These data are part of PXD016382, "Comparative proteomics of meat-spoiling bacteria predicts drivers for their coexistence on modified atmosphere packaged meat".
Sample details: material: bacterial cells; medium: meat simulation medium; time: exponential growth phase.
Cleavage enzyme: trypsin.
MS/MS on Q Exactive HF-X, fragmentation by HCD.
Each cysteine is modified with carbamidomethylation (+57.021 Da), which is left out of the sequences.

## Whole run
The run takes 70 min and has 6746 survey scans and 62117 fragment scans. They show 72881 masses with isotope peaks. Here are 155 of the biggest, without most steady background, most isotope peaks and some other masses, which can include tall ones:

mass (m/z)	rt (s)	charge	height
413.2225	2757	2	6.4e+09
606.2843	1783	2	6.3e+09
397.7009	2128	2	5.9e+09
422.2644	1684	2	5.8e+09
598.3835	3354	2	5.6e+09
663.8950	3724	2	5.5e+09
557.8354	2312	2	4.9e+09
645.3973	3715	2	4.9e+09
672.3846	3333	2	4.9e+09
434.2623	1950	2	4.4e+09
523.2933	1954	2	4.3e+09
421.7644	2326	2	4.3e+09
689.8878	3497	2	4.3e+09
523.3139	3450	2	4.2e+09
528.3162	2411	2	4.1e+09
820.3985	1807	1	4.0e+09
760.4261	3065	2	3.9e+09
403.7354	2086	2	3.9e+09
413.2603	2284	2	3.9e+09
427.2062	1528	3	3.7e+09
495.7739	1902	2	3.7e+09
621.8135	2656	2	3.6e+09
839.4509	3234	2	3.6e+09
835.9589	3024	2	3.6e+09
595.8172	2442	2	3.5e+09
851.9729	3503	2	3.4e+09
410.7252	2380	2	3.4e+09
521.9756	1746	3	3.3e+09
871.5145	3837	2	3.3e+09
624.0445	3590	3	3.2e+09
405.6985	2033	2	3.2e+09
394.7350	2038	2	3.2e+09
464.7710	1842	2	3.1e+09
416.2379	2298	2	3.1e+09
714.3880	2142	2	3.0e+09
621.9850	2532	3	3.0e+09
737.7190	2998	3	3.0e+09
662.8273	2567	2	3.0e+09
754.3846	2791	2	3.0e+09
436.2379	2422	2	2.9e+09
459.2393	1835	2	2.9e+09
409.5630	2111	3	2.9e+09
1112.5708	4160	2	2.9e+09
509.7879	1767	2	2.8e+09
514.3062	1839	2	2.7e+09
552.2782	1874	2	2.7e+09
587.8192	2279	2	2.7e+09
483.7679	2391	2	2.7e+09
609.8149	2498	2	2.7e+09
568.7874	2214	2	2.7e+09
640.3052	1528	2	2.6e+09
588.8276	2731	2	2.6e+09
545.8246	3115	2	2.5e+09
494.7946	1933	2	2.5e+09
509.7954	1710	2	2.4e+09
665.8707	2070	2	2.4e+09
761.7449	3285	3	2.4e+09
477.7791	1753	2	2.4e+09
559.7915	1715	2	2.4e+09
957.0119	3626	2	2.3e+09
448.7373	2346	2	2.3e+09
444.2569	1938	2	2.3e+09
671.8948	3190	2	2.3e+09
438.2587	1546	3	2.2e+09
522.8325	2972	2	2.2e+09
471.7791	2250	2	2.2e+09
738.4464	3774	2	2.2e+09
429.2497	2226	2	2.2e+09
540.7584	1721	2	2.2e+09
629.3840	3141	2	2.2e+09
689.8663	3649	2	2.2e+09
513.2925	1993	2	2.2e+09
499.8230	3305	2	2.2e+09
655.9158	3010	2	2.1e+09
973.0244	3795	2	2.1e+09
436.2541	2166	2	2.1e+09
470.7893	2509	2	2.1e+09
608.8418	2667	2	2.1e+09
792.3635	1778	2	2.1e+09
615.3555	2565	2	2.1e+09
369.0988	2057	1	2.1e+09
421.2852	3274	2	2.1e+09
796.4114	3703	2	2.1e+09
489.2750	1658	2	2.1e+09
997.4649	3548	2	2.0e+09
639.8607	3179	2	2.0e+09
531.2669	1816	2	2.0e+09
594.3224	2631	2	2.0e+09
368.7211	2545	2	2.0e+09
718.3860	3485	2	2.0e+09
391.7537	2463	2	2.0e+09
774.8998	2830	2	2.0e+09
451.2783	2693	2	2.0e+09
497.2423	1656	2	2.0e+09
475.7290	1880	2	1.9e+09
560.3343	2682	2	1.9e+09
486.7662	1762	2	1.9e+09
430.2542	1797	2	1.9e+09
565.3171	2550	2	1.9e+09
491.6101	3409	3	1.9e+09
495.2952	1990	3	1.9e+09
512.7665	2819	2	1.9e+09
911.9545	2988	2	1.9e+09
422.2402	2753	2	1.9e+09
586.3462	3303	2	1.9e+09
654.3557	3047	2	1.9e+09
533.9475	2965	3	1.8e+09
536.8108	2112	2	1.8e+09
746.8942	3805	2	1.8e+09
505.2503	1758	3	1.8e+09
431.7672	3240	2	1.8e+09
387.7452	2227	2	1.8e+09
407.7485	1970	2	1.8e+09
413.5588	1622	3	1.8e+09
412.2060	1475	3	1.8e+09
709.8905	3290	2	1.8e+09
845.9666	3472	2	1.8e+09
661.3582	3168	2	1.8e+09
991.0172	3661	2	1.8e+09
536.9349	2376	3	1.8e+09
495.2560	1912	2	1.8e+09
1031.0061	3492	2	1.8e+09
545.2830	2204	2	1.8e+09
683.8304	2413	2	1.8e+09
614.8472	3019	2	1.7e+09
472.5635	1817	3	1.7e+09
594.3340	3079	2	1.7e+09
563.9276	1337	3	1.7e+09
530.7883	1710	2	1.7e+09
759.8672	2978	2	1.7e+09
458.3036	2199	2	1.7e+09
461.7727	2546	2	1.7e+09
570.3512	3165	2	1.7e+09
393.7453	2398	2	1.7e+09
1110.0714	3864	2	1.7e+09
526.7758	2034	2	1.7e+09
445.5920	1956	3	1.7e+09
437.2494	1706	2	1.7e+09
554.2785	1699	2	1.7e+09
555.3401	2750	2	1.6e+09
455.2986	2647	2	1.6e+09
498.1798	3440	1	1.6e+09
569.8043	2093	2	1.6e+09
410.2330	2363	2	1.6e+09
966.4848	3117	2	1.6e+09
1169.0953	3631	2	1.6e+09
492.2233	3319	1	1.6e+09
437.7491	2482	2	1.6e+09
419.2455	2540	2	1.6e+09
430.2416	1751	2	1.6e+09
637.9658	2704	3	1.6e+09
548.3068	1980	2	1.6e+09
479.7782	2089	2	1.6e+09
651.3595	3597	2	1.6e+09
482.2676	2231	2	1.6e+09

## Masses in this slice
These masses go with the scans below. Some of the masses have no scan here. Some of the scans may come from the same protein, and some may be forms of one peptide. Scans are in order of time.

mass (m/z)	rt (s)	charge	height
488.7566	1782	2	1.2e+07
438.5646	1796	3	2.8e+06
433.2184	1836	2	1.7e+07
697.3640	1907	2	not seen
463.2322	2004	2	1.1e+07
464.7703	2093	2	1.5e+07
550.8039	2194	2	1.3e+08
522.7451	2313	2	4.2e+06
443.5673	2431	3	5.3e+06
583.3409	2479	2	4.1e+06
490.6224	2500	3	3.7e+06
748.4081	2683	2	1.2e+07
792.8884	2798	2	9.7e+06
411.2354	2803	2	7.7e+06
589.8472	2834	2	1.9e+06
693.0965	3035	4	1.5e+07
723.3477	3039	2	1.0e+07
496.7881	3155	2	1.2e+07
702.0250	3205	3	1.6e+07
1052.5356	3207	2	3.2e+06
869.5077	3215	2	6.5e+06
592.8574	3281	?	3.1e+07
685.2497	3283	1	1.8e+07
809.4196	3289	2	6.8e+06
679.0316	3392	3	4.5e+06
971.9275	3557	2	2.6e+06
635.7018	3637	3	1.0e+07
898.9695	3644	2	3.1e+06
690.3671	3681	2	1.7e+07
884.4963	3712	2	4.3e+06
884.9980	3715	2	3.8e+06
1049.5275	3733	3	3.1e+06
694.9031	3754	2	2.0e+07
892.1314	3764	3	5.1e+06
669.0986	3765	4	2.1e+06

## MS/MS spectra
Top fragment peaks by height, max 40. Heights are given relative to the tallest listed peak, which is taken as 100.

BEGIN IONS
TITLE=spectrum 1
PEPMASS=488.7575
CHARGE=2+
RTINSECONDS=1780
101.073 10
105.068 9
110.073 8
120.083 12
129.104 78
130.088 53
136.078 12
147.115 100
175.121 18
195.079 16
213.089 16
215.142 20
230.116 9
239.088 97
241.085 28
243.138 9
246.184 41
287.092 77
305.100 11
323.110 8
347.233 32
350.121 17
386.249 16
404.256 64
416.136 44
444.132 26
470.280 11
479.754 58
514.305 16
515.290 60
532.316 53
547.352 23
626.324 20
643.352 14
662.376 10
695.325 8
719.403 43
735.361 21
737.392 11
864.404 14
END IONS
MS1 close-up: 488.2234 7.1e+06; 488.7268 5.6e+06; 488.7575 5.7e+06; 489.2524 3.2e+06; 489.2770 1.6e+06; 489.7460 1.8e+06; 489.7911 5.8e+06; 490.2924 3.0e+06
First choice: QEGDSLTVK (confident)
From: Pyruvate:ferredoxin (Flavodoxin) oxidoreductase (nifJ, A0AAW8R9F2)
Fragment annotation: 147.115 -> y1; 129.104 -> y1-H2O; 479.754 -> precursor-H2O++; 130.088 -> y1-NH3; 719.403 -> y7; 246.184 -> y2; 347.233 -> y3; 241.085 -> b2-NH3; 547.352 -> y5; 101.073 -> a1; 662.376 -> y6; 230.116 -> a2

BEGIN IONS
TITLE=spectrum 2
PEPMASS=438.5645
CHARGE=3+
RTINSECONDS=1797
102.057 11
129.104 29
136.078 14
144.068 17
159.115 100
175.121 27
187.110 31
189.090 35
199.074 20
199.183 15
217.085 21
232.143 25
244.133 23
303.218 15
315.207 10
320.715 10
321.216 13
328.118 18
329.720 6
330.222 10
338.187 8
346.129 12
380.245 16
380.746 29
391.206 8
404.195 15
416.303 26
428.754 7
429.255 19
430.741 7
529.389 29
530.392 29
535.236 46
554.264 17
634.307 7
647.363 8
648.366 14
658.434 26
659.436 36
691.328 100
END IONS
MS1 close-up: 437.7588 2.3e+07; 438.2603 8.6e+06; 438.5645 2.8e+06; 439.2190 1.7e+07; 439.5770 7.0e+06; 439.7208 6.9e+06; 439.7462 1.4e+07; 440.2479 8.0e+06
First choice: no confident match

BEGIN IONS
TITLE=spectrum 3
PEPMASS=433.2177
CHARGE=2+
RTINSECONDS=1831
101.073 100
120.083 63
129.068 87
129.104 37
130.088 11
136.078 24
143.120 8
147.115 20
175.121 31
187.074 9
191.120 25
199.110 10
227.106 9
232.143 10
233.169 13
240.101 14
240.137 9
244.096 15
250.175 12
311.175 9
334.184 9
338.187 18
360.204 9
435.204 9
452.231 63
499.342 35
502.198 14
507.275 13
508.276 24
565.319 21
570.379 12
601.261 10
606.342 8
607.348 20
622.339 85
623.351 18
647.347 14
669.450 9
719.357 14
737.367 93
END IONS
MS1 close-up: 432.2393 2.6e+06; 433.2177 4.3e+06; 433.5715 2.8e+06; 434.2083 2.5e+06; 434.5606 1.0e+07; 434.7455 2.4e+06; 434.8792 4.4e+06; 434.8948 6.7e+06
First choice: GADGLNYR (confident)
From: Pyruvate:ferredoxin (Flavodoxin) oxidoreductase (nifJ, A0AAW8R9F2)
Fragment annotation: 101.073 -> a2; 737.367 -> y6; 129.068 -> b2; 622.339 -> y5; 452.231 -> y3; 175.121 -> y1; 136.078 -> imm(Y); 565.319 -> y4; 338.187 -> y2; 244.096 -> b3; 719.357 -> y6-H2O; 435.204 -> y3-NH3; 187.074 -> internal AD

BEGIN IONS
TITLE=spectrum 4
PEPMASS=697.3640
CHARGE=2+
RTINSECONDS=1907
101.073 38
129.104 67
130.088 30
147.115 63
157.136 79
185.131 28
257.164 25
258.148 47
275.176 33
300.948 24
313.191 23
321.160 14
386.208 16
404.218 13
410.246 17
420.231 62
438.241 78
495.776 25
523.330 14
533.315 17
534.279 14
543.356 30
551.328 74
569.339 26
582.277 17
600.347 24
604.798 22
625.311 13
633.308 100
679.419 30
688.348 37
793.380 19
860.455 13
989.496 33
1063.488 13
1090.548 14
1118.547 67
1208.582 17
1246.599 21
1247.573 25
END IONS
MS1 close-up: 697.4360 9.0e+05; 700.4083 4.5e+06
First choice: AIQMRPYEEQK via the M+1 peak (confident)
From: Pyruvate:ferredoxin (Flavodoxin) oxidoreductase (nifJ, A0AAW8R9F2)
Fragment annotation: 157.136 -> a2; 1118.547 -> b9; 129.104 -> y1-H2O; 147.115 -> y1; 258.148 -> y2-NH3; 101.073 -> imm(Q); 688.348 -> precursor-NH3++; 989.496 -> b8; 275.176 -> y2; 130.088 -> y1-NH3; 185.131 -> b2; 257.164 -> y2-H2O; 600.347 -> b5; 313.191 -> b3; 604.798 -> y9++; 1246.599 -> b10; 793.380 -> y6; 1208.582 -> y9; 386.208 -> y3-H2O; 1090.548 -> a9; 404.218 -> y3; 1063.488 -> y8-NH3; 860.455 -> b7

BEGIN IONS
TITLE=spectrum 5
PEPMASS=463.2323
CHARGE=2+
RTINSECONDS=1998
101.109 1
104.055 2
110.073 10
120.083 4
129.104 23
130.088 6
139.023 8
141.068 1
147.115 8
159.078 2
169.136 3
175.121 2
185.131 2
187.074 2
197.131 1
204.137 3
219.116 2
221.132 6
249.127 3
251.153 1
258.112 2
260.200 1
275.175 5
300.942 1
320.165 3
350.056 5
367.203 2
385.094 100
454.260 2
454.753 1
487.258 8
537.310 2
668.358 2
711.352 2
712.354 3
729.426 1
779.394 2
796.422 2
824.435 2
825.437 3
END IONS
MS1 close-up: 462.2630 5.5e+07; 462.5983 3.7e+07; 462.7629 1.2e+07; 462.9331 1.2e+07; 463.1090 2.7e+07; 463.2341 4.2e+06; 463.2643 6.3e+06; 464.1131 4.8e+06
First choice: ADAMAVYGK (probable)
From: Pyruvate:ferredoxin (Flavodoxin) oxidoreductase (nifJ, A0AAW8R9F2)
Fragment annotation: 129.104 -> y1-H2O; 147.115 -> y1; 130.088 -> y1-NH3; 204.137 -> y2; 367.203 -> y3; 668.358 -> y6; 187.074 -> b2; 537.310 -> y5; 104.055 -> imm(M); 159.078 -> a2; 258.112 -> b3; 101.109 -> imm(K)

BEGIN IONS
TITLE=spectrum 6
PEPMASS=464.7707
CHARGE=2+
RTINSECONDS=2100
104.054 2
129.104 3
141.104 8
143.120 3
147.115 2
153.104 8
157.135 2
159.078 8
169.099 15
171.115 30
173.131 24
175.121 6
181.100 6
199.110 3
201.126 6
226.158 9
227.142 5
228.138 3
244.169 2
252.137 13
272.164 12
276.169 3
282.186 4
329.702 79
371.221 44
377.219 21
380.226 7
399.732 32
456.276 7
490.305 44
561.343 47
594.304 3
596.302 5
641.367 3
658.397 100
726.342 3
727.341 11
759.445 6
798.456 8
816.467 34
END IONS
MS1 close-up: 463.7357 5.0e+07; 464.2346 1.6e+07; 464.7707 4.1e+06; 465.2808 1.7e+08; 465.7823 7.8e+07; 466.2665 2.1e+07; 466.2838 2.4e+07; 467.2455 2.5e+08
First choice: LANEVGLGR (possible)
From: Pyruvate:ferredoxin (Flavodoxin) oxidoreductase (nifJ, A0AAW8R9F2), if the peptide is right
Fragment annotation: 175.121 -> y1; 157.135 -> a2

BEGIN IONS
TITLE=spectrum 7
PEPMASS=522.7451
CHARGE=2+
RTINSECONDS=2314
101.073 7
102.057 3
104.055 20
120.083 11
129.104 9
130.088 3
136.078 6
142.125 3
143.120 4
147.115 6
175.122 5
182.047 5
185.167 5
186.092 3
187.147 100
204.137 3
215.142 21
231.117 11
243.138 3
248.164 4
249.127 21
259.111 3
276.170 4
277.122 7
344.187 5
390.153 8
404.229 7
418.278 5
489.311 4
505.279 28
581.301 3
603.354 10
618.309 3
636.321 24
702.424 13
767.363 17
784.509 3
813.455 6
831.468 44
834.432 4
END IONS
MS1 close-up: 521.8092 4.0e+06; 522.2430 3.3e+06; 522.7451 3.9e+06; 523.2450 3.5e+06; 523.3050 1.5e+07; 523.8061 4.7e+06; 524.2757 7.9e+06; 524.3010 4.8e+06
First choice: EFMMTQTR via the M+1 peak (confident)
From: Pyruvate:ferredoxin (Flavodoxin) oxidoreductase (nifJ, A0AAW8R9F2)
Fragment annotation: 505.279 -> y4; 636.321 -> y5; 249.127 -> a2; 104.055 -> imm(M); 767.363 -> y6; 120.083 -> imm(F); 390.153 -> b3-H2O; 277.122 -> b2; 101.073 -> imm(Q); 404.229 -> y3; 175.122 -> y1; 276.170 -> y2; 259.111 -> b2-H2O; 618.309 -> y5-H2O; 102.057 -> a1

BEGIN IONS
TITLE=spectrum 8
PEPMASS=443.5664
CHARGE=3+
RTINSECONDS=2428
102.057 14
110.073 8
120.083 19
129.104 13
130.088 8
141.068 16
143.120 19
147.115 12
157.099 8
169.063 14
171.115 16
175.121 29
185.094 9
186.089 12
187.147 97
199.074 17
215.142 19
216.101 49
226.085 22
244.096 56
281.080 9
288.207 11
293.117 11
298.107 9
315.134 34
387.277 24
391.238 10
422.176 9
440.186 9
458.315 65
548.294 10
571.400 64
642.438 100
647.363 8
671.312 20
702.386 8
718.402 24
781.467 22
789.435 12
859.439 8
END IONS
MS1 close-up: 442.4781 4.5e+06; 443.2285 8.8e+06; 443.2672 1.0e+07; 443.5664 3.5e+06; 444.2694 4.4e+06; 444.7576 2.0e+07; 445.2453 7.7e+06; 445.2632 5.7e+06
First choice: ANPSVADHLFEK via the M+1 peak (possible)
From: Pyruvate:ferredoxin (Flavodoxin) oxidoreductase (nifJ, A0AAW8R9F2), if the peptide is right
Fragment annotation: 120.083 -> imm(F); 169.063 -> b2-NH3; 129.104 -> y1-H2O; 186.089 -> b2; 147.115 -> y1; 130.088 -> y1-NH3; 859.439 -> y7; 110.073 -> imm(H)

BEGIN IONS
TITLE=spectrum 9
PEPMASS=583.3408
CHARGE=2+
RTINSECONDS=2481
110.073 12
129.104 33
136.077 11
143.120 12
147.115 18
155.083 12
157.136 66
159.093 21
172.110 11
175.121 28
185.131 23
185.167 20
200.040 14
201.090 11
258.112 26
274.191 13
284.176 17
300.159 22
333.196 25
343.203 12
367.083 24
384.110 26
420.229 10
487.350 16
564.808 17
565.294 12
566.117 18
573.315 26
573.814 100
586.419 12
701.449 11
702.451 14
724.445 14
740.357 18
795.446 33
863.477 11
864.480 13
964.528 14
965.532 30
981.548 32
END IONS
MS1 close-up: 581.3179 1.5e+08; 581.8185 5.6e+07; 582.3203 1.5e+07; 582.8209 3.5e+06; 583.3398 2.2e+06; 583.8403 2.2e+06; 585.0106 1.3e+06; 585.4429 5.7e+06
First choice: AIDAAVELVHK (confident)
From: Pyruvate:ferredoxin (Flavodoxin) oxidoreductase (nifJ, A0AAW8R9F2)
Fragment annotation: 157.136 -> a2; 129.104 -> y1-H2O; 981.548 -> y9; 258.112 -> internal DAA; 185.131 -> b2; 300.159 -> b3; 147.115 -> y1; 284.176 -> y2; 724.445 -> y6; 964.528 -> y9-NH3; 110.073 -> imm(H)

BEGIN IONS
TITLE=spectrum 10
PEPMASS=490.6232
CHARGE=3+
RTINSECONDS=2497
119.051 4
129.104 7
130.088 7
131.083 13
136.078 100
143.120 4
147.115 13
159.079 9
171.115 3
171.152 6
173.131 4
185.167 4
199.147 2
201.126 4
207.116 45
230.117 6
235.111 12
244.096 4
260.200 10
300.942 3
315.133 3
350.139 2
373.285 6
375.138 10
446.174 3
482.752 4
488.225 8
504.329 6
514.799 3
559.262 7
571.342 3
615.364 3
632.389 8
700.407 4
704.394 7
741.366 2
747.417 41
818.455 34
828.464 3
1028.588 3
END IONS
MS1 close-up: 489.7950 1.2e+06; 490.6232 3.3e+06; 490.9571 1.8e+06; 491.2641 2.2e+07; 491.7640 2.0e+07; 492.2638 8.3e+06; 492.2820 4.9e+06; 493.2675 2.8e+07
First choice: QTVIQVTPSQLQK (possible)
From: Ribonuclease HIII (rnhC, A0AB35FXJ4, Leuconostoc gelidum), if the peptide is right
Fragment annotation: 147.115 -> y1; 130.088 -> y1-NH3; 129.104 -> y1-H2O; 230.117 -> b2; 700.407 -> y6; 1028.588 -> y9; 571.342 -> y10++; 514.799 -> y9++

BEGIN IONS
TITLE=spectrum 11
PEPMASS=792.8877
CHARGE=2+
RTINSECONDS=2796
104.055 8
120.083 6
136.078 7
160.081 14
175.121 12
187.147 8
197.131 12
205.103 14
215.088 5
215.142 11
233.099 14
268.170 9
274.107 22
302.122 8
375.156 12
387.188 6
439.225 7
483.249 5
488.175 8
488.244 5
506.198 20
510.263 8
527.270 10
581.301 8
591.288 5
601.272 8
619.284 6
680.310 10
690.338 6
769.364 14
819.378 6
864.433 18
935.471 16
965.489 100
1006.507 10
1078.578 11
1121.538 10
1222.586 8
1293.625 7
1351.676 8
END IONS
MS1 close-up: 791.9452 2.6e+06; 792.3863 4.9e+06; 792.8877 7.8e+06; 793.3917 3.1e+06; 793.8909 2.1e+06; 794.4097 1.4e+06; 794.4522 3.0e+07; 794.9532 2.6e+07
First choice: MTSGEIPVGMAAYEK via the M+1 peak (confident)
From: Pyruvate:ferredoxin (Flavodoxin) oxidoreductase (nifJ, A0AAW8R9F2)
Fragment annotation: 965.489 -> y9; 274.107 -> internal SGE; 506.198 -> b5; 205.103 -> a2; 769.364 -> y7; 233.099 -> b2; 197.131 -> internal PV; 375.156 -> internal TSGE; 1078.578 -> y10; 527.270 -> internal PVGMAA; 1351.676 -> y13; 581.301 -> y5; 104.055 -> imm(M); 510.263 -> y4; 601.272 -> b6-H2O; 302.122 -> b3-H2O; 136.078 -> imm(Y); 439.225 -> y3; 619.284 -> b6; 483.249 -> y9++; 591.288 -> a6; 215.088 -> b2-H2O

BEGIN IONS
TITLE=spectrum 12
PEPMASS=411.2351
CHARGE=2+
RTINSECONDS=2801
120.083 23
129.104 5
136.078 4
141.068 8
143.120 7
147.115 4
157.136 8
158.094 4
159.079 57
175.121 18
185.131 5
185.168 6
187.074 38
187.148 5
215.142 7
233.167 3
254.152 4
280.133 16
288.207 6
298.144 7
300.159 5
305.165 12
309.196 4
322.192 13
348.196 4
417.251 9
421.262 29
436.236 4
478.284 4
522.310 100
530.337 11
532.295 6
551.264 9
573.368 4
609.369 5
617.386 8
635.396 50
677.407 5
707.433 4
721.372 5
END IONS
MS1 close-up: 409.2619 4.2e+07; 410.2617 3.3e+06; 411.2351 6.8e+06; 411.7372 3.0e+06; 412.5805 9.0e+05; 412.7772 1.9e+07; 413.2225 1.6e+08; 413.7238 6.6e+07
First choice: DALTVFR (confident)
From: Pyruvate:ferredoxin (Flavodoxin) oxidoreductase (nifJ, A0AAW8R9F2)
Fragment annotation: 522.310 -> y4; 159.079 -> a2; 635.396 -> y5; 187.074 -> b2; 421.262 -> y3; 120.083 -> imm(F); 175.121 -> y1; 322.192 -> y2; 305.165 -> y2-NH3; 157.136 -> internal AL-CO; 617.386 -> y5-H2O; 215.142 -> internal LT; 300.159 -> b3; 187.148 -> internal LT-CO; 185.131 -> internal AL; 309.196 -> y5-H2O++; 348.196 -> internal TVF; 158.094 -> y1-NH3

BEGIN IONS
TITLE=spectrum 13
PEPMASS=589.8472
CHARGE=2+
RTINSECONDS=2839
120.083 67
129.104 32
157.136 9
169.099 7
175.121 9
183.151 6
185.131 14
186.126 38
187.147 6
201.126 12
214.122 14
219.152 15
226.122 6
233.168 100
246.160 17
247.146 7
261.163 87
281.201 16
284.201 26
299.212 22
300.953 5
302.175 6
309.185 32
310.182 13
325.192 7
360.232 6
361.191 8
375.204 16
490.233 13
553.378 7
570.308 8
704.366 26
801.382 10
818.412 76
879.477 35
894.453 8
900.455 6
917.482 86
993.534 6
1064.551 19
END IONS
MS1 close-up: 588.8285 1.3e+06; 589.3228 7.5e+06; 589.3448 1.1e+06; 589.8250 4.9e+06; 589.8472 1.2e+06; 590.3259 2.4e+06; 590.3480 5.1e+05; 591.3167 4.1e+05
First choice: unassigned

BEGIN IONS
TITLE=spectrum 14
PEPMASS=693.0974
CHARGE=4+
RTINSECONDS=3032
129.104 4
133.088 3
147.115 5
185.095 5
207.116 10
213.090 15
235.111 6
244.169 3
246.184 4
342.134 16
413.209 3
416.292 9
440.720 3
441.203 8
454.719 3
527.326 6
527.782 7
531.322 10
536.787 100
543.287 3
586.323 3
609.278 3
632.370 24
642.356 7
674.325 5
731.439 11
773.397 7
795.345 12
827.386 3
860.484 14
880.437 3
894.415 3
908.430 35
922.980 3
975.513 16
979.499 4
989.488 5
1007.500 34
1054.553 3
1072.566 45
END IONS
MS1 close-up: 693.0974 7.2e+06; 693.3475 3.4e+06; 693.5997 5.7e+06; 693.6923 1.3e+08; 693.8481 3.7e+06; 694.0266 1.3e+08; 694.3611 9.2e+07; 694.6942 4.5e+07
First choice: VTIPESWATEEVSEEERDTSHLPK (possible)
From: a variant or close relative of Pyruvate:ferredoxin (Flavodoxin) oxidoreductase (nifJ, A0AAW8R9F2), if the peptide is right
Fragment annotation: 147.115 -> y1; 244.169 -> y2

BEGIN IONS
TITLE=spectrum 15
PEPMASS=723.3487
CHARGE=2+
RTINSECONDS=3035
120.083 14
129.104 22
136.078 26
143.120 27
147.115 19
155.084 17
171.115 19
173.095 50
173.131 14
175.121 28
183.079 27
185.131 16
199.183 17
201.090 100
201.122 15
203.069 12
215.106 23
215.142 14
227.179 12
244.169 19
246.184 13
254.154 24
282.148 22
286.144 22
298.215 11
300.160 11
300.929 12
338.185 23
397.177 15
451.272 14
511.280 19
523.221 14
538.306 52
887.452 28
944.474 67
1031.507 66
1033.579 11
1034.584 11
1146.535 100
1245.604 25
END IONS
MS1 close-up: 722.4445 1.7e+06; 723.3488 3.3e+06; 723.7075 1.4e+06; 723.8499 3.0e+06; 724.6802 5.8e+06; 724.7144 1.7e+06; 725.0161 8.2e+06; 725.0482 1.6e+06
First choice: EAVDSGYWSLYR (confident)
From: Pyruvate:ferredoxin (Flavodoxin) oxidoreductase (nifJ, A0AAW8R9F2)
Fragment annotation: 201.090 -> b2; 1146.535 -> y9; 944.474 -> y7; 1031.507 -> y8; 538.306 -> y4; 173.095 -> a2; 887.452 -> y6; 175.121 -> y1; 143.120 -> internal AV-CO; 183.079 -> b2-H2O; 136.078 -> imm(Y); 1245.604 -> y10; 215.106 -> internal VD; 338.185 -> y2; 282.148 -> b3-H2O; 286.144 -> internal AVD; 171.115 -> internal AV; 397.177 -> b4-H2O; 451.272 -> y3; 203.069 -> internal DS; 300.160 -> b3

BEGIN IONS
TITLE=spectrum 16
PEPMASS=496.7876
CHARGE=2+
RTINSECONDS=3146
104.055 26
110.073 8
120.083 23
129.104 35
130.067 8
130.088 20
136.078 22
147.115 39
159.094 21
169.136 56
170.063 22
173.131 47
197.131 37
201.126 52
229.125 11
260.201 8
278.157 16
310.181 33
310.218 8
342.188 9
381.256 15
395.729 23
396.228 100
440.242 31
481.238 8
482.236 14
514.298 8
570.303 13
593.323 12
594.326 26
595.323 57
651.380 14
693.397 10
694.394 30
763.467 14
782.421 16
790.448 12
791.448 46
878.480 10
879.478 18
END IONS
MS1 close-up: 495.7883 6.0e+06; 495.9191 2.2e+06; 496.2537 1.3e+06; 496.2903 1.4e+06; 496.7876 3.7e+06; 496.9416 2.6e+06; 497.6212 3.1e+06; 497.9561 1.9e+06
First choice: IPMILDYK (probable)
From: Pyruvate:ferredoxin (Flavodoxin) oxidoreductase (nifJ, A0AAW8R9F2)
Fragment annotation: 147.115 -> y1; 129.104 -> y1-H2O; 310.181 -> y2; 440.242 -> y7++; 104.055 -> imm(M); 136.078 -> imm(Y); 130.088 -> y1-NH3; 879.478 -> y7; 782.421 -> y6; 651.380 -> y5; 570.303 -> internal PMILD; 342.188 -> b3

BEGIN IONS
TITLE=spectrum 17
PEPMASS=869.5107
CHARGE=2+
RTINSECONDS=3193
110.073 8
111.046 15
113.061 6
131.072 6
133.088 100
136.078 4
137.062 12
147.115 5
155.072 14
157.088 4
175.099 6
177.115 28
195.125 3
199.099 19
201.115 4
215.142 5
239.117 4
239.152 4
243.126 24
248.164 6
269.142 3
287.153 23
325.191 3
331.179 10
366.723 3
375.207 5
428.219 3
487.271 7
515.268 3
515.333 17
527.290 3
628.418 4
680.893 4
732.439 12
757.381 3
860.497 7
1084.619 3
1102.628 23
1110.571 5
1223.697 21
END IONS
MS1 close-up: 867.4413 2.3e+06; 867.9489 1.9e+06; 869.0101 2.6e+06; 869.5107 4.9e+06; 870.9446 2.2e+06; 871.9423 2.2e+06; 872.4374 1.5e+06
First choice: LYSVQDLYKLNLIR (possible)
From: MerR family transcriptional regulator (RAK27_00540, A0AAW9JY59), if the peptide is right
Fragment annotation: 515.333 -> y4; 860.497 -> precursor-H2O++; 1110.571 -> b9; 136.078 -> imm(Y); 628.418 -> y5

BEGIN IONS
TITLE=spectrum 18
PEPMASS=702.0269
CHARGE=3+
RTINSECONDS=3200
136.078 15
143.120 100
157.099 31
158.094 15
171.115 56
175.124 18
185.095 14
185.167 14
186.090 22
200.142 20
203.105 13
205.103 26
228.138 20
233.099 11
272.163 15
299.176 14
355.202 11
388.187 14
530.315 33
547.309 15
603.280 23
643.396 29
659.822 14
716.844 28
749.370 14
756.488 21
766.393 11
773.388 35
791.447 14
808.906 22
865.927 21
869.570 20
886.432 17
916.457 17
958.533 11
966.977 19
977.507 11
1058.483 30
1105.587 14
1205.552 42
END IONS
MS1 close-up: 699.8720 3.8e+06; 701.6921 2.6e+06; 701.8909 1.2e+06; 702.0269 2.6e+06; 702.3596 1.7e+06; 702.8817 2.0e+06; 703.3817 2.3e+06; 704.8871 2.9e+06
First choice: AVTTNALNIFGDHSDVMAAR via the M+1 peak (confident)
From: Pyruvate:ferredoxin (Flavodoxin) oxidoreductase (nifJ, A0AAW8R9F2)
Fragment annotation: 143.120 -> a2; 171.115 -> b2; 1205.552 -> y11; 773.388 -> y14++; 1058.483 -> y10; 716.844 -> y13++; 603.280 -> y11++; 186.090 -> internal NA; 808.906 -> y15++; 865.927 -> y16++; 228.138 -> internal LN; 200.142 -> internal LN-CO; 966.977 -> y18++; 175.124 -> y1; 886.432 -> y8; 916.457 -> y17++; 547.309 -> y5; 158.094 -> y1-NH3; 272.163 -> b3; 299.176 -> internal NAL; 388.187 -> internal TTNA; 749.370 -> y7; 185.095 -> internal TT-H2O; 659.822 -> y12++; 203.105 -> internal TT; 355.202 -> b4-H2O

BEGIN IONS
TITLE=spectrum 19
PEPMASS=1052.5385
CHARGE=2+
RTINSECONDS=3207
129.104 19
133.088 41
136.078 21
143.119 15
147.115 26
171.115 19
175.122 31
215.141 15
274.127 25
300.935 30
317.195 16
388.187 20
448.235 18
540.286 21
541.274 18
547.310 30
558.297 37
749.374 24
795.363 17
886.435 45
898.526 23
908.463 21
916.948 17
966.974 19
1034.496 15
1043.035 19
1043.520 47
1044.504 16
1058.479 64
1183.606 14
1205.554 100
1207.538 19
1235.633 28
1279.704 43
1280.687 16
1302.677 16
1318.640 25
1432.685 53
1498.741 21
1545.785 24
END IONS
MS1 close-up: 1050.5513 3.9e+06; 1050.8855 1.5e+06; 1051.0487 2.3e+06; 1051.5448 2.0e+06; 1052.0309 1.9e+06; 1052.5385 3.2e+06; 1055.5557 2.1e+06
First choice: AVTTNALNIFGDHSDVMAAR via the M+1 peak (confident)
From: Pyruvate:ferredoxin (Flavodoxin) oxidoreductase (nifJ, A0AAW8R9F2)
Fragment annotation: 1205.554 -> y11; 1058.479 -> y10; 1432.685 -> y13; 1043.520 -> precursor-NH3++; 886.435 -> y8; 558.297 -> b6; 175.122 -> y1; 547.310 -> y5; 1318.640 -> y12; 274.127 -> internal MAA; 1545.785 -> y14; 749.374 -> y7; 898.526 -> b9; 540.286 -> b6-H2O; 388.187 -> internal TTNA; 966.974 -> y18++; 171.115 -> b2; 1043.035 -> precursor-H2O++; 541.274 -> b6-NH3; 448.235 -> y4; 317.195 -> y3; 143.119 -> a2

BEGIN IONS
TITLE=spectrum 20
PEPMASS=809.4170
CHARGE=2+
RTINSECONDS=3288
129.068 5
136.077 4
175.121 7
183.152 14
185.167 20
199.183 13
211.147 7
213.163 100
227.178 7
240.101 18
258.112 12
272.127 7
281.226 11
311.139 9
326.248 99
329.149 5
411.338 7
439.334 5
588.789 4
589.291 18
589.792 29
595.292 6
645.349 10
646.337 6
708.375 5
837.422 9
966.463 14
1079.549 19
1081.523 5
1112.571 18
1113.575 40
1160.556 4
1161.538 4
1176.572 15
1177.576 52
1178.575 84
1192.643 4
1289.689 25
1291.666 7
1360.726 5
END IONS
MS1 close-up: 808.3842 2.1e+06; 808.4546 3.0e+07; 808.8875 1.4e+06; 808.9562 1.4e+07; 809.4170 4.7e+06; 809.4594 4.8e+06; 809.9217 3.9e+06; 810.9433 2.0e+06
First choice: EQAPILEEIYQER (probable)
From: Pyruvate:ferredoxin (Flavodoxin) oxidoreductase (nifJ, A0AAW8R9F2)
Fragment annotation: 1289.689 -> y10; 1079.549 -> y8; 240.101 -> b2-H2O; 966.463 -> y7; 258.112 -> b2; 645.349 -> y10++; 311.139 -> b3-H2O; 837.422 -> y6; 175.121 -> y1; 595.292 -> y4; 1360.726 -> y11; 329.149 -> b3; 708.375 -> y5; 1192.643 -> y9; 136.077 -> imm(Y)

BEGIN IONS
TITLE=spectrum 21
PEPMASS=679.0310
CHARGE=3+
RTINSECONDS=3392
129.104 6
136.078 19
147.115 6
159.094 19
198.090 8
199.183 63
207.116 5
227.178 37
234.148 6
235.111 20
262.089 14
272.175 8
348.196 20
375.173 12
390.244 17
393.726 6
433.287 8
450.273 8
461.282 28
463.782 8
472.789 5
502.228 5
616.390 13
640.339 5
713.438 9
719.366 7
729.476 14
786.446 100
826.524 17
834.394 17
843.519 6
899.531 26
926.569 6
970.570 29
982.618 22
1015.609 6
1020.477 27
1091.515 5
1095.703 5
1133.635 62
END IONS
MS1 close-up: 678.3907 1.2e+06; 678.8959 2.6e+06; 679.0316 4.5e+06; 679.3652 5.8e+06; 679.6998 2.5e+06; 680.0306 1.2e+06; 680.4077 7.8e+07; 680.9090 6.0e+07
First choice: KGGIFLLNTAWDDEQLSK (confident)
From: Pyruvate:ferredoxin (Flavodoxin) oxidoreductase (nifJ, A0AAW8R9F2)
Fragment annotation: 1020.477 -> y8; 159.094 -> imm(W); 834.394 -> y7; 729.476 -> b7; 616.390 -> b6; 463.782 -> b9-H2O++; 719.366 -> y6; 234.148 -> y2; 843.519 -> b8; 129.104 -> y1-H2O; 1015.609 -> b10; 147.115 -> y1; 502.228 -> y8-NH3++; 472.789 -> b9++; 1091.515 -> y9
Probably mixed in: M[Oxidation]NLGVLTLNIPR [z=2] - 262.089 -> b2; 272.175 -> y2; 375.173 -> b3; 713.438 -> y6; 826.524 -> y7; 982.618 -> y9; 1095.703 -> y10

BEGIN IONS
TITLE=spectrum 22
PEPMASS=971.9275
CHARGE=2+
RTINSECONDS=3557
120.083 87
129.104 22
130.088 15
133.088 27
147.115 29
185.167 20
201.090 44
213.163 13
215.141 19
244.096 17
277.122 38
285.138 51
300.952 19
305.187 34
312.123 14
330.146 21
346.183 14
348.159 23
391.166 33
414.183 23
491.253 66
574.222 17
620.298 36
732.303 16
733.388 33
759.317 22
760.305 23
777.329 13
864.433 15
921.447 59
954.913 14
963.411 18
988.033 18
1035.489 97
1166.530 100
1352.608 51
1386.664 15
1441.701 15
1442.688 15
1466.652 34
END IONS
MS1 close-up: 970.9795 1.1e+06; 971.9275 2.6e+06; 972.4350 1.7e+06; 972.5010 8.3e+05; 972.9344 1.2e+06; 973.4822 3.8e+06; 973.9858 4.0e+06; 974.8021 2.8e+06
First choice: EAFENWMNGMLEGEGTK (probable)
From: Pyruvate:ferredoxin (Flavodoxin) oxidoreductase (nifJ, A0AAW8R9F2)
Fragment annotation: 1166.530 -> y11; 1035.489 -> y10; 120.083 -> imm(F); 491.253 -> y5; 921.447 -> y9; 1352.608 -> y12; 201.090 -> b2; 277.122 -> internal FE; 620.298 -> y6; 305.187 -> y3; 1466.652 -> y13; 733.388 -> y7; 391.166 -> internal FEN; 147.115 -> y1; 760.305 -> b6-NH3; 348.159 -> b3; 759.317 -> b6-H2O; 129.104 -> y1-H2O; 330.146 -> b3-H2O; 963.411 -> precursor-NH3++; 574.222 -> b5-NH3; 244.096 -> internal EN; 864.433 -> y8; 130.088 -> y1-NH3; 777.329 -> b6

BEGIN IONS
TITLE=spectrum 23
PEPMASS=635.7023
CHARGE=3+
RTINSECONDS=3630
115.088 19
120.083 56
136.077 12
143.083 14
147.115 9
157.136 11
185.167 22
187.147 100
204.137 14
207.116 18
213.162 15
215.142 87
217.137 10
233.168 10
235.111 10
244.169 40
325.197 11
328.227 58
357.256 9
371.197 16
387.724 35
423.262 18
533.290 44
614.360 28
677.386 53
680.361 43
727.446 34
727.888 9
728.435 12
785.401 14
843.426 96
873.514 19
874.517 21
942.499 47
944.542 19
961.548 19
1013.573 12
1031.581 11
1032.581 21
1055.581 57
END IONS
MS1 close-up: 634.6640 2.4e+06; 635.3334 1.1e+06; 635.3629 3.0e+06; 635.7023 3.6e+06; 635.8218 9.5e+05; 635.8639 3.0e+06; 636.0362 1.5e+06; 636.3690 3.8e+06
First choice: LYRPFPVASFIEQLPK (confident)
From: Pyruvate:ferredoxin (Flavodoxin) oxidoreductase (nifJ, A0AAW8R9F2)
Fragment annotation: 120.083 -> imm(F); 677.386 -> b5; 244.169 -> y2; 387.724 -> b6++; 727.446 -> y6; 614.360 -> y5; 1032.581 -> y9; 874.517 -> y7; 873.514 -> b7; 961.548 -> y8; 944.542 -> b8; 371.197 -> internal IEQ; 1013.573 -> b9-H2O; 136.077 -> imm(Y); 1031.581 -> b9; 217.137 -> b3++; 357.256 -> y3; 147.115 -> y1
Probably mixed in: TILVYFPFNR [z=2] - 215.142 -> b2; 328.227 -> b3; 533.290 -> y4; 680.361 -> y5; 843.426 -> y6; 942.499 -> y7; 1055.581 -> y8

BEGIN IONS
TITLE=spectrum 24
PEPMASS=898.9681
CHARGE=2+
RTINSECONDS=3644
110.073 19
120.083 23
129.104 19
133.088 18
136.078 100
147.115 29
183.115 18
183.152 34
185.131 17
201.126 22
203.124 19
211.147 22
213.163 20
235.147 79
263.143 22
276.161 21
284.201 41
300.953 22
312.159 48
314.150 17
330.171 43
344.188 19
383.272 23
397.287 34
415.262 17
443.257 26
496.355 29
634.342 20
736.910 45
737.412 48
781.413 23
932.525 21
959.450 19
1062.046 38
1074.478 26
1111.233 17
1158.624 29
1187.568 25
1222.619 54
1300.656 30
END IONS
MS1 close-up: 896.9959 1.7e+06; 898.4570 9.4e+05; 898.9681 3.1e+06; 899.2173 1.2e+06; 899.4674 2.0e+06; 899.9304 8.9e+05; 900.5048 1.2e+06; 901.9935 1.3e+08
First choice: VTEIMPFEEVVDLM[Oxidation]K via the M+1 peak (likely)
From: Pyruvate:ferredoxin (Flavodoxin) oxidoreductase (nifJ, A0AAW8R9F2) (or a close relative), if the peptide is right
Fragment annotation: 1222.619 -> y10; 312.159 -> b3-H2O; 330.171 -> b3; 147.115 -> y1; 1158.624 -> y10-CH4SO; 443.257 -> b4; 120.083 -> imm(F); 201.126 -> b2; 129.104 -> y1-H2O; 344.188 -> internal TEI; 183.115 -> b2-H2O; 415.262 -> a4

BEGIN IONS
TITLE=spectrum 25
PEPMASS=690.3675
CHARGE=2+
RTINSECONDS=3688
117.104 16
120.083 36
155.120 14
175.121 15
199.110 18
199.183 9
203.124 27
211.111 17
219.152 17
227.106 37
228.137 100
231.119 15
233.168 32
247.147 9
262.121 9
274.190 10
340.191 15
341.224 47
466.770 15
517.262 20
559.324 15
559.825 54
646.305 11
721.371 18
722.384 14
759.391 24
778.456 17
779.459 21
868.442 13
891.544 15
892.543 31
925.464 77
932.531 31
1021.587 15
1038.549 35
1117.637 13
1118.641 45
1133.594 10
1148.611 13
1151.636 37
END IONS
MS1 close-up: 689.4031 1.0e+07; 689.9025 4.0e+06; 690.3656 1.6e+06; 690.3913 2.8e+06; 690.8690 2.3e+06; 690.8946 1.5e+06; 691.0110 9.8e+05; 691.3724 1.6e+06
First choice: FVFNILEPMNR (probable)
From: Pyruvate:ferredoxin (Flavodoxin) oxidoreductase (nifJ, A0AAW8R9F2)
Fragment annotation: 120.083 -> imm(F); 759.391 -> y6; 517.262 -> y4; 219.152 -> a2; 175.121 -> y1; 646.305 -> y5; 1133.594 -> y9; 247.147 -> b2
Probably mixed in: VQLIGFGNFEVR [z=2] - 228.137 -> b2; 274.190 -> y2; 341.224 -> b3; 721.371 -> y6; 868.442 -> y7; 925.464 -> y8; 1038.549 -> y9; 1151.636 -> y10

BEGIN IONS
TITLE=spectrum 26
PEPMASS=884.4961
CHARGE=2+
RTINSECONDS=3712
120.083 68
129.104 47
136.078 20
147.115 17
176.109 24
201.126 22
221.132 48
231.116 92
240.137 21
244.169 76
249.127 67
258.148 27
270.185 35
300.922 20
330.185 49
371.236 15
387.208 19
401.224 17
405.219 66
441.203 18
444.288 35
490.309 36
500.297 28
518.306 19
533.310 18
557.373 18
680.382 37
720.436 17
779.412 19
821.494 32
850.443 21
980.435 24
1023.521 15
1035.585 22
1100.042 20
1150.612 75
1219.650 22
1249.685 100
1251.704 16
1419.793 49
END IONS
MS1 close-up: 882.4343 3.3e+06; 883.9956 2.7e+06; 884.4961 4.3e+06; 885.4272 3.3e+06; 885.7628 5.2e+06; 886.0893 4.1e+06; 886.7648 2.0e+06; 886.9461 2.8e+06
First choice: FTVGIVDDVTYLSLPK via the M+1 peak (confident)
From: Pyruvate:ferredoxin (Flavodoxin) oxidoreductase (nifJ, A0AAW8R9F2)
Fragment annotation: 1249.685 -> y11; 231.116 -> b2-H2O; 244.169 -> y2; 1150.612 -> y10; 120.083 -> imm(F); 249.127 -> b2; 405.219 -> b4; 330.185 -> b3-H2O; 1419.793 -> y13; 221.132 -> a2; 129.104 -> y1-H2O; 490.309 -> a5; 444.288 -> y4; 270.185 -> internal VGI; 821.494 -> y7; 500.297 -> b5-H2O; 258.148 -> internal TVG; 1035.585 -> y9; 201.126 -> internal TV; 240.137 -> internal TVG-H2O; 136.078 -> imm(Y); 518.306 -> b5; 387.208 -> b4-H2O; 557.373 -> y5; 720.436 -> y6; 147.115 -> y1; 371.236 -> internal TVGI

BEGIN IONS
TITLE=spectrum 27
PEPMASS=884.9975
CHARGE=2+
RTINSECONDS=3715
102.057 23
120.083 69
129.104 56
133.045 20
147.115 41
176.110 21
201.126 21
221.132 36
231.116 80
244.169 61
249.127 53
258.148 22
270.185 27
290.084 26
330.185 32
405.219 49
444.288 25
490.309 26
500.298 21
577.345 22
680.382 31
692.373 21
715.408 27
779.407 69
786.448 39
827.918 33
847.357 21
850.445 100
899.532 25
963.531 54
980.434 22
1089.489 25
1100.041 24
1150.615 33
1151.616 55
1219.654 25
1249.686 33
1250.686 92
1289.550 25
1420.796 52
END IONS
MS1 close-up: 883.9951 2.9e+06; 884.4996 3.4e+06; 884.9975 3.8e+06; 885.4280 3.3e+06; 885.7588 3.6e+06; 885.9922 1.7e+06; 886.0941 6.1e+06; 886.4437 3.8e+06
First choice: FTVGIVDDVTYLSLPK via the M+2 peak (probable)
From: Pyruvate:ferredoxin (Flavodoxin) oxidoreductase (nifJ, A0AAW8R9F2)
Fragment annotation: 1250.686 -> y11 M+1; 231.116 -> b2-H2O; 120.083 -> imm(F); 244.169 -> y2; 129.104 -> y1-H2O; 1151.616 -> y10 M+1; 249.127 -> b2; 405.219 -> b4; 147.115 -> y1; 221.132 -> a2; 1249.686 -> y11; 1150.615 -> y10; 330.185 -> b3-H2O; 270.185 -> internal VGI; 444.288 -> y4; 258.148 -> internal TVG; 500.298 -> b5-H2O

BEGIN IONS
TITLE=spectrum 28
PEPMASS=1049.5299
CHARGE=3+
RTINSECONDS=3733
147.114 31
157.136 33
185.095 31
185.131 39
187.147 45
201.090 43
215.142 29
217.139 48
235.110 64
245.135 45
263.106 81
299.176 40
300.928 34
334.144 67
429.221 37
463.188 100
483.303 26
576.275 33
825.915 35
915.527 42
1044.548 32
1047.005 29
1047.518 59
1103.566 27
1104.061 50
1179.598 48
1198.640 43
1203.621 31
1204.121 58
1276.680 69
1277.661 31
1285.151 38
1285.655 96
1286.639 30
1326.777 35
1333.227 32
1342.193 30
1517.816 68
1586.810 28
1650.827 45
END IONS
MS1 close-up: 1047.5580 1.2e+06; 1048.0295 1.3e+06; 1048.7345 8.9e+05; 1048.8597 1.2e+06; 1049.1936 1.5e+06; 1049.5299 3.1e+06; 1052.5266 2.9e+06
First choice: no confident match

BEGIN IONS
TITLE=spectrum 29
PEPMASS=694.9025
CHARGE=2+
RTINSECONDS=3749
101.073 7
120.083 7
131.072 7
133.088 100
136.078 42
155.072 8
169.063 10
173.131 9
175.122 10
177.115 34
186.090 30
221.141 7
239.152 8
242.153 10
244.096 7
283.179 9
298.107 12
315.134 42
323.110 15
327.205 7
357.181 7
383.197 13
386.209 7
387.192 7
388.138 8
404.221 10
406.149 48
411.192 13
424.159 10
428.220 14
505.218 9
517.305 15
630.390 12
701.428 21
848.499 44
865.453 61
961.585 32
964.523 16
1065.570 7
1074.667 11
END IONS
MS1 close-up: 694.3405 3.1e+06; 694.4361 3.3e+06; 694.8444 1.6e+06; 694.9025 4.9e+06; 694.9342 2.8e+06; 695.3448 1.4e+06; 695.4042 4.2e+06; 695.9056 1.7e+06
First choice: ANELLFALLQEK (confident)
From: Pyruvate:ferredoxin (Flavodoxin) oxidoreductase (nifJ, A0AAW8R9F2)
Fragment annotation: 848.499 -> y7; 315.134 -> b3; 961.585 -> y8; 186.090 -> b2; 701.428 -> y6; 517.305 -> y4; 428.220 -> b4; 411.192 -> b4-NH3; 630.390 -> y5; 298.107 -> b3-NH3; 1074.667 -> y9; 404.221 -> y3; 169.063 -> b2-NH3; 386.209 -> y3-H2O; 387.192 -> y3-NH3; 101.073 -> imm(Q); 357.181 -> internal NEL; 120.083 -> imm(F)

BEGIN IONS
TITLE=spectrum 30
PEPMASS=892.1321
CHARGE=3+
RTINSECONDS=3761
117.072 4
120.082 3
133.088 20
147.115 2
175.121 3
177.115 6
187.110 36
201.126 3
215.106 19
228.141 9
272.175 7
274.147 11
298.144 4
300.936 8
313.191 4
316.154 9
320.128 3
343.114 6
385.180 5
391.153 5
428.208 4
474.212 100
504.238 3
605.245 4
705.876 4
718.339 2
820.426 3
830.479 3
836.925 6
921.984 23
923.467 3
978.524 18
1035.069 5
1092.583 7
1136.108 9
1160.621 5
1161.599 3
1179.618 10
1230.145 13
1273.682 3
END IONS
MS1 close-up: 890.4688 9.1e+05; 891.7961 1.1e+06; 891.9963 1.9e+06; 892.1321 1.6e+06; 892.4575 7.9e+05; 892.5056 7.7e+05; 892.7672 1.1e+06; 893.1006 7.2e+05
First choice: DVTSSDILGIFDHLSQDETSLKPR via the M+1 peak (confident)
From: Pyruvate:ferredoxin (Flavodoxin) oxidoreductase (nifJ, A0AAW8R9F2)
Fragment annotation: 187.110 -> a2; 921.984 -> y16++; 215.106 -> b2; 978.524 -> y17++; 1230.145 -> y22++; 1179.618 -> y21++; 316.154 -> b3; 1136.108 -> y20++; 272.175 -> y2; 1092.583 -> y19++; 836.925 -> y14++; 1035.069 -> y18++; 391.153 -> internal TSSD; 1160.621 -> y10; 385.180 -> b4-H2O; 605.245 -> b6; 298.144 -> b3-H2O; 705.876 -> y12++; 830.479 -> y7; 201.126 -> internal VT; 120.082 -> imm(F); 820.426 -> y22+++; 175.121 -> y1; 1273.682 -> y11; 718.339 -> b7

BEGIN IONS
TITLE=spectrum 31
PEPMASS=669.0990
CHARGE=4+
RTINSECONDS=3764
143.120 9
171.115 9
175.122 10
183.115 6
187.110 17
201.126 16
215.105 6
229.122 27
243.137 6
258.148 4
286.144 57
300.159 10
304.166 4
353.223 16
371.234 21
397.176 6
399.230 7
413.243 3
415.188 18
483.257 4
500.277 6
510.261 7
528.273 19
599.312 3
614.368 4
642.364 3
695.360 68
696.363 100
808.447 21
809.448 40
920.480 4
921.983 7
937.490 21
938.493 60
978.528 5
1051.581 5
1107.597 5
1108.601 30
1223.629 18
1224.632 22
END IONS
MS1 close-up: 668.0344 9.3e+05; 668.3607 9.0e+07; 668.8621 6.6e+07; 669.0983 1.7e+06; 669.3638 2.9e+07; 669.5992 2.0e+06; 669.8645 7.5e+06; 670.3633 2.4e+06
First choice: DVTSSDILGIFDHLSQDETSLKPR (possible)
From: Pyruvate:ferredoxin (Flavodoxin) oxidoreductase (nifJ, A0AAW8R9F2), if the peptide is right
Fragment annotation: 528.273 -> y9-H2O++; 187.110 -> a2; 175.122 -> y1; 921.983 -> y16++; 215.105 -> b2; 978.528 -> y17++

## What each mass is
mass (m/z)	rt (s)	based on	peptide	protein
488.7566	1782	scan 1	QEGDSLTVK	nifJ
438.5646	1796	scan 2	unassigned	-
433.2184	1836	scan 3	GADGLNYR	nifJ
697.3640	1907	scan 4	AIQMRPYEEQK via the M+1 peak	nifJ
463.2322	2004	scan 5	ADAMAVYGK	nifJ
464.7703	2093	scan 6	LANEVGLGR (uncertain)	nifJ, if the peptide is right
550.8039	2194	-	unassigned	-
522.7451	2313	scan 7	EFMMTQTR via the M+1 peak	nifJ
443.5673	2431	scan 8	ANPSVADHLFEK via the M+1 peak (only a guess)	nifJ, if the peptide is right
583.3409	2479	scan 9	AIDAAVELVHK	nifJ
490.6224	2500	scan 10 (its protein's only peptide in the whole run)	QTVIQVTPSQLQK (uncertain)	rnhC, if the peptide is right (rests on one peptide)
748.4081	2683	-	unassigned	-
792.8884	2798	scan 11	MTSGEIPVGMAAYEK via the M+1 peak	nifJ
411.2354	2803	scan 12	DALTVFR	nifJ
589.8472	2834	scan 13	unassigned	-
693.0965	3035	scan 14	VTIPESWATEEVSEEERDTSHLPK (uncertain)	a variant or close relative of nifJ, if the peptide is right
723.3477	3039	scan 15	EAVDSGYWSLYR	nifJ
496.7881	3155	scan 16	IPMILDYK	nifJ
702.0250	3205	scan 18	AVTTNALNIFGDHSDVMAAR via the M+1 peak	nifJ
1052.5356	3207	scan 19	AVTTNALNIFGDHSDVMAAR via the M+1 peak	nifJ
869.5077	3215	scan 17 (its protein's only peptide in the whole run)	LYSVQDLYKLNLIR (only a guess)	MerR family transcriptional regulator (A0AAW9JY59), if the peptide is right (rests on one peptide)
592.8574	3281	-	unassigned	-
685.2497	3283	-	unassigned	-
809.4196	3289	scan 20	EQAPILEEIYQER	nifJ
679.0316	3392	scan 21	KGGIFLLNTAWDDEQLSK	nifJ
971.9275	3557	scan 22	EAFENWMNGMLEGEGTK	nifJ
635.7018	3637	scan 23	LYRPFPVASFIEQLPK	nifJ
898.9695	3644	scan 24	VTEIMPFEEVVDLM[Oxidation]K via the M+1 peak (uncertain)	nifJ (or a close relative), if the peptide is right
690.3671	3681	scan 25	FVFNILEPMNR	nifJ
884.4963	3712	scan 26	FTVGIVDDVTYLSLPK via the M+1 peak	nifJ
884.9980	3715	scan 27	FTVGIVDDVTYLSLPK via the M+2 peak	nifJ
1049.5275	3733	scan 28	unassigned	-
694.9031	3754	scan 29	ANELLFALLQEK	nifJ
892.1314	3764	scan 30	DVTSSDILGIFDHLSQDETSLKPR via the M+1 peak	nifJ
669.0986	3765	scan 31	DVTSSDILGIFDHLSQDETSLKPR (uncertain)	nifJ, if the peptide is right

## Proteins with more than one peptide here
- Scans 1, 3, 4, 5, 7, 9, 11, 12, 15, 16, 18, 19, 20, 21, 22, 23, 25, 26, 27, 29 and 30: 19 peptides of Pyruvate:ferredoxin (Flavodoxin) oxidoreductase (nifJ, A0AAW8R9F2). These scans cover residues 114-133, 197-203, 303-318, 367-406, 506-523, 584-592, 604-614, 639-658, 665-679, 733-740, 764-774, 911-927, 930-954, 1094-1105, 1116-1123 and 1132-1139 of its 1186 residues. Scans 6, 8, 14, 24 and 31 may belong here too.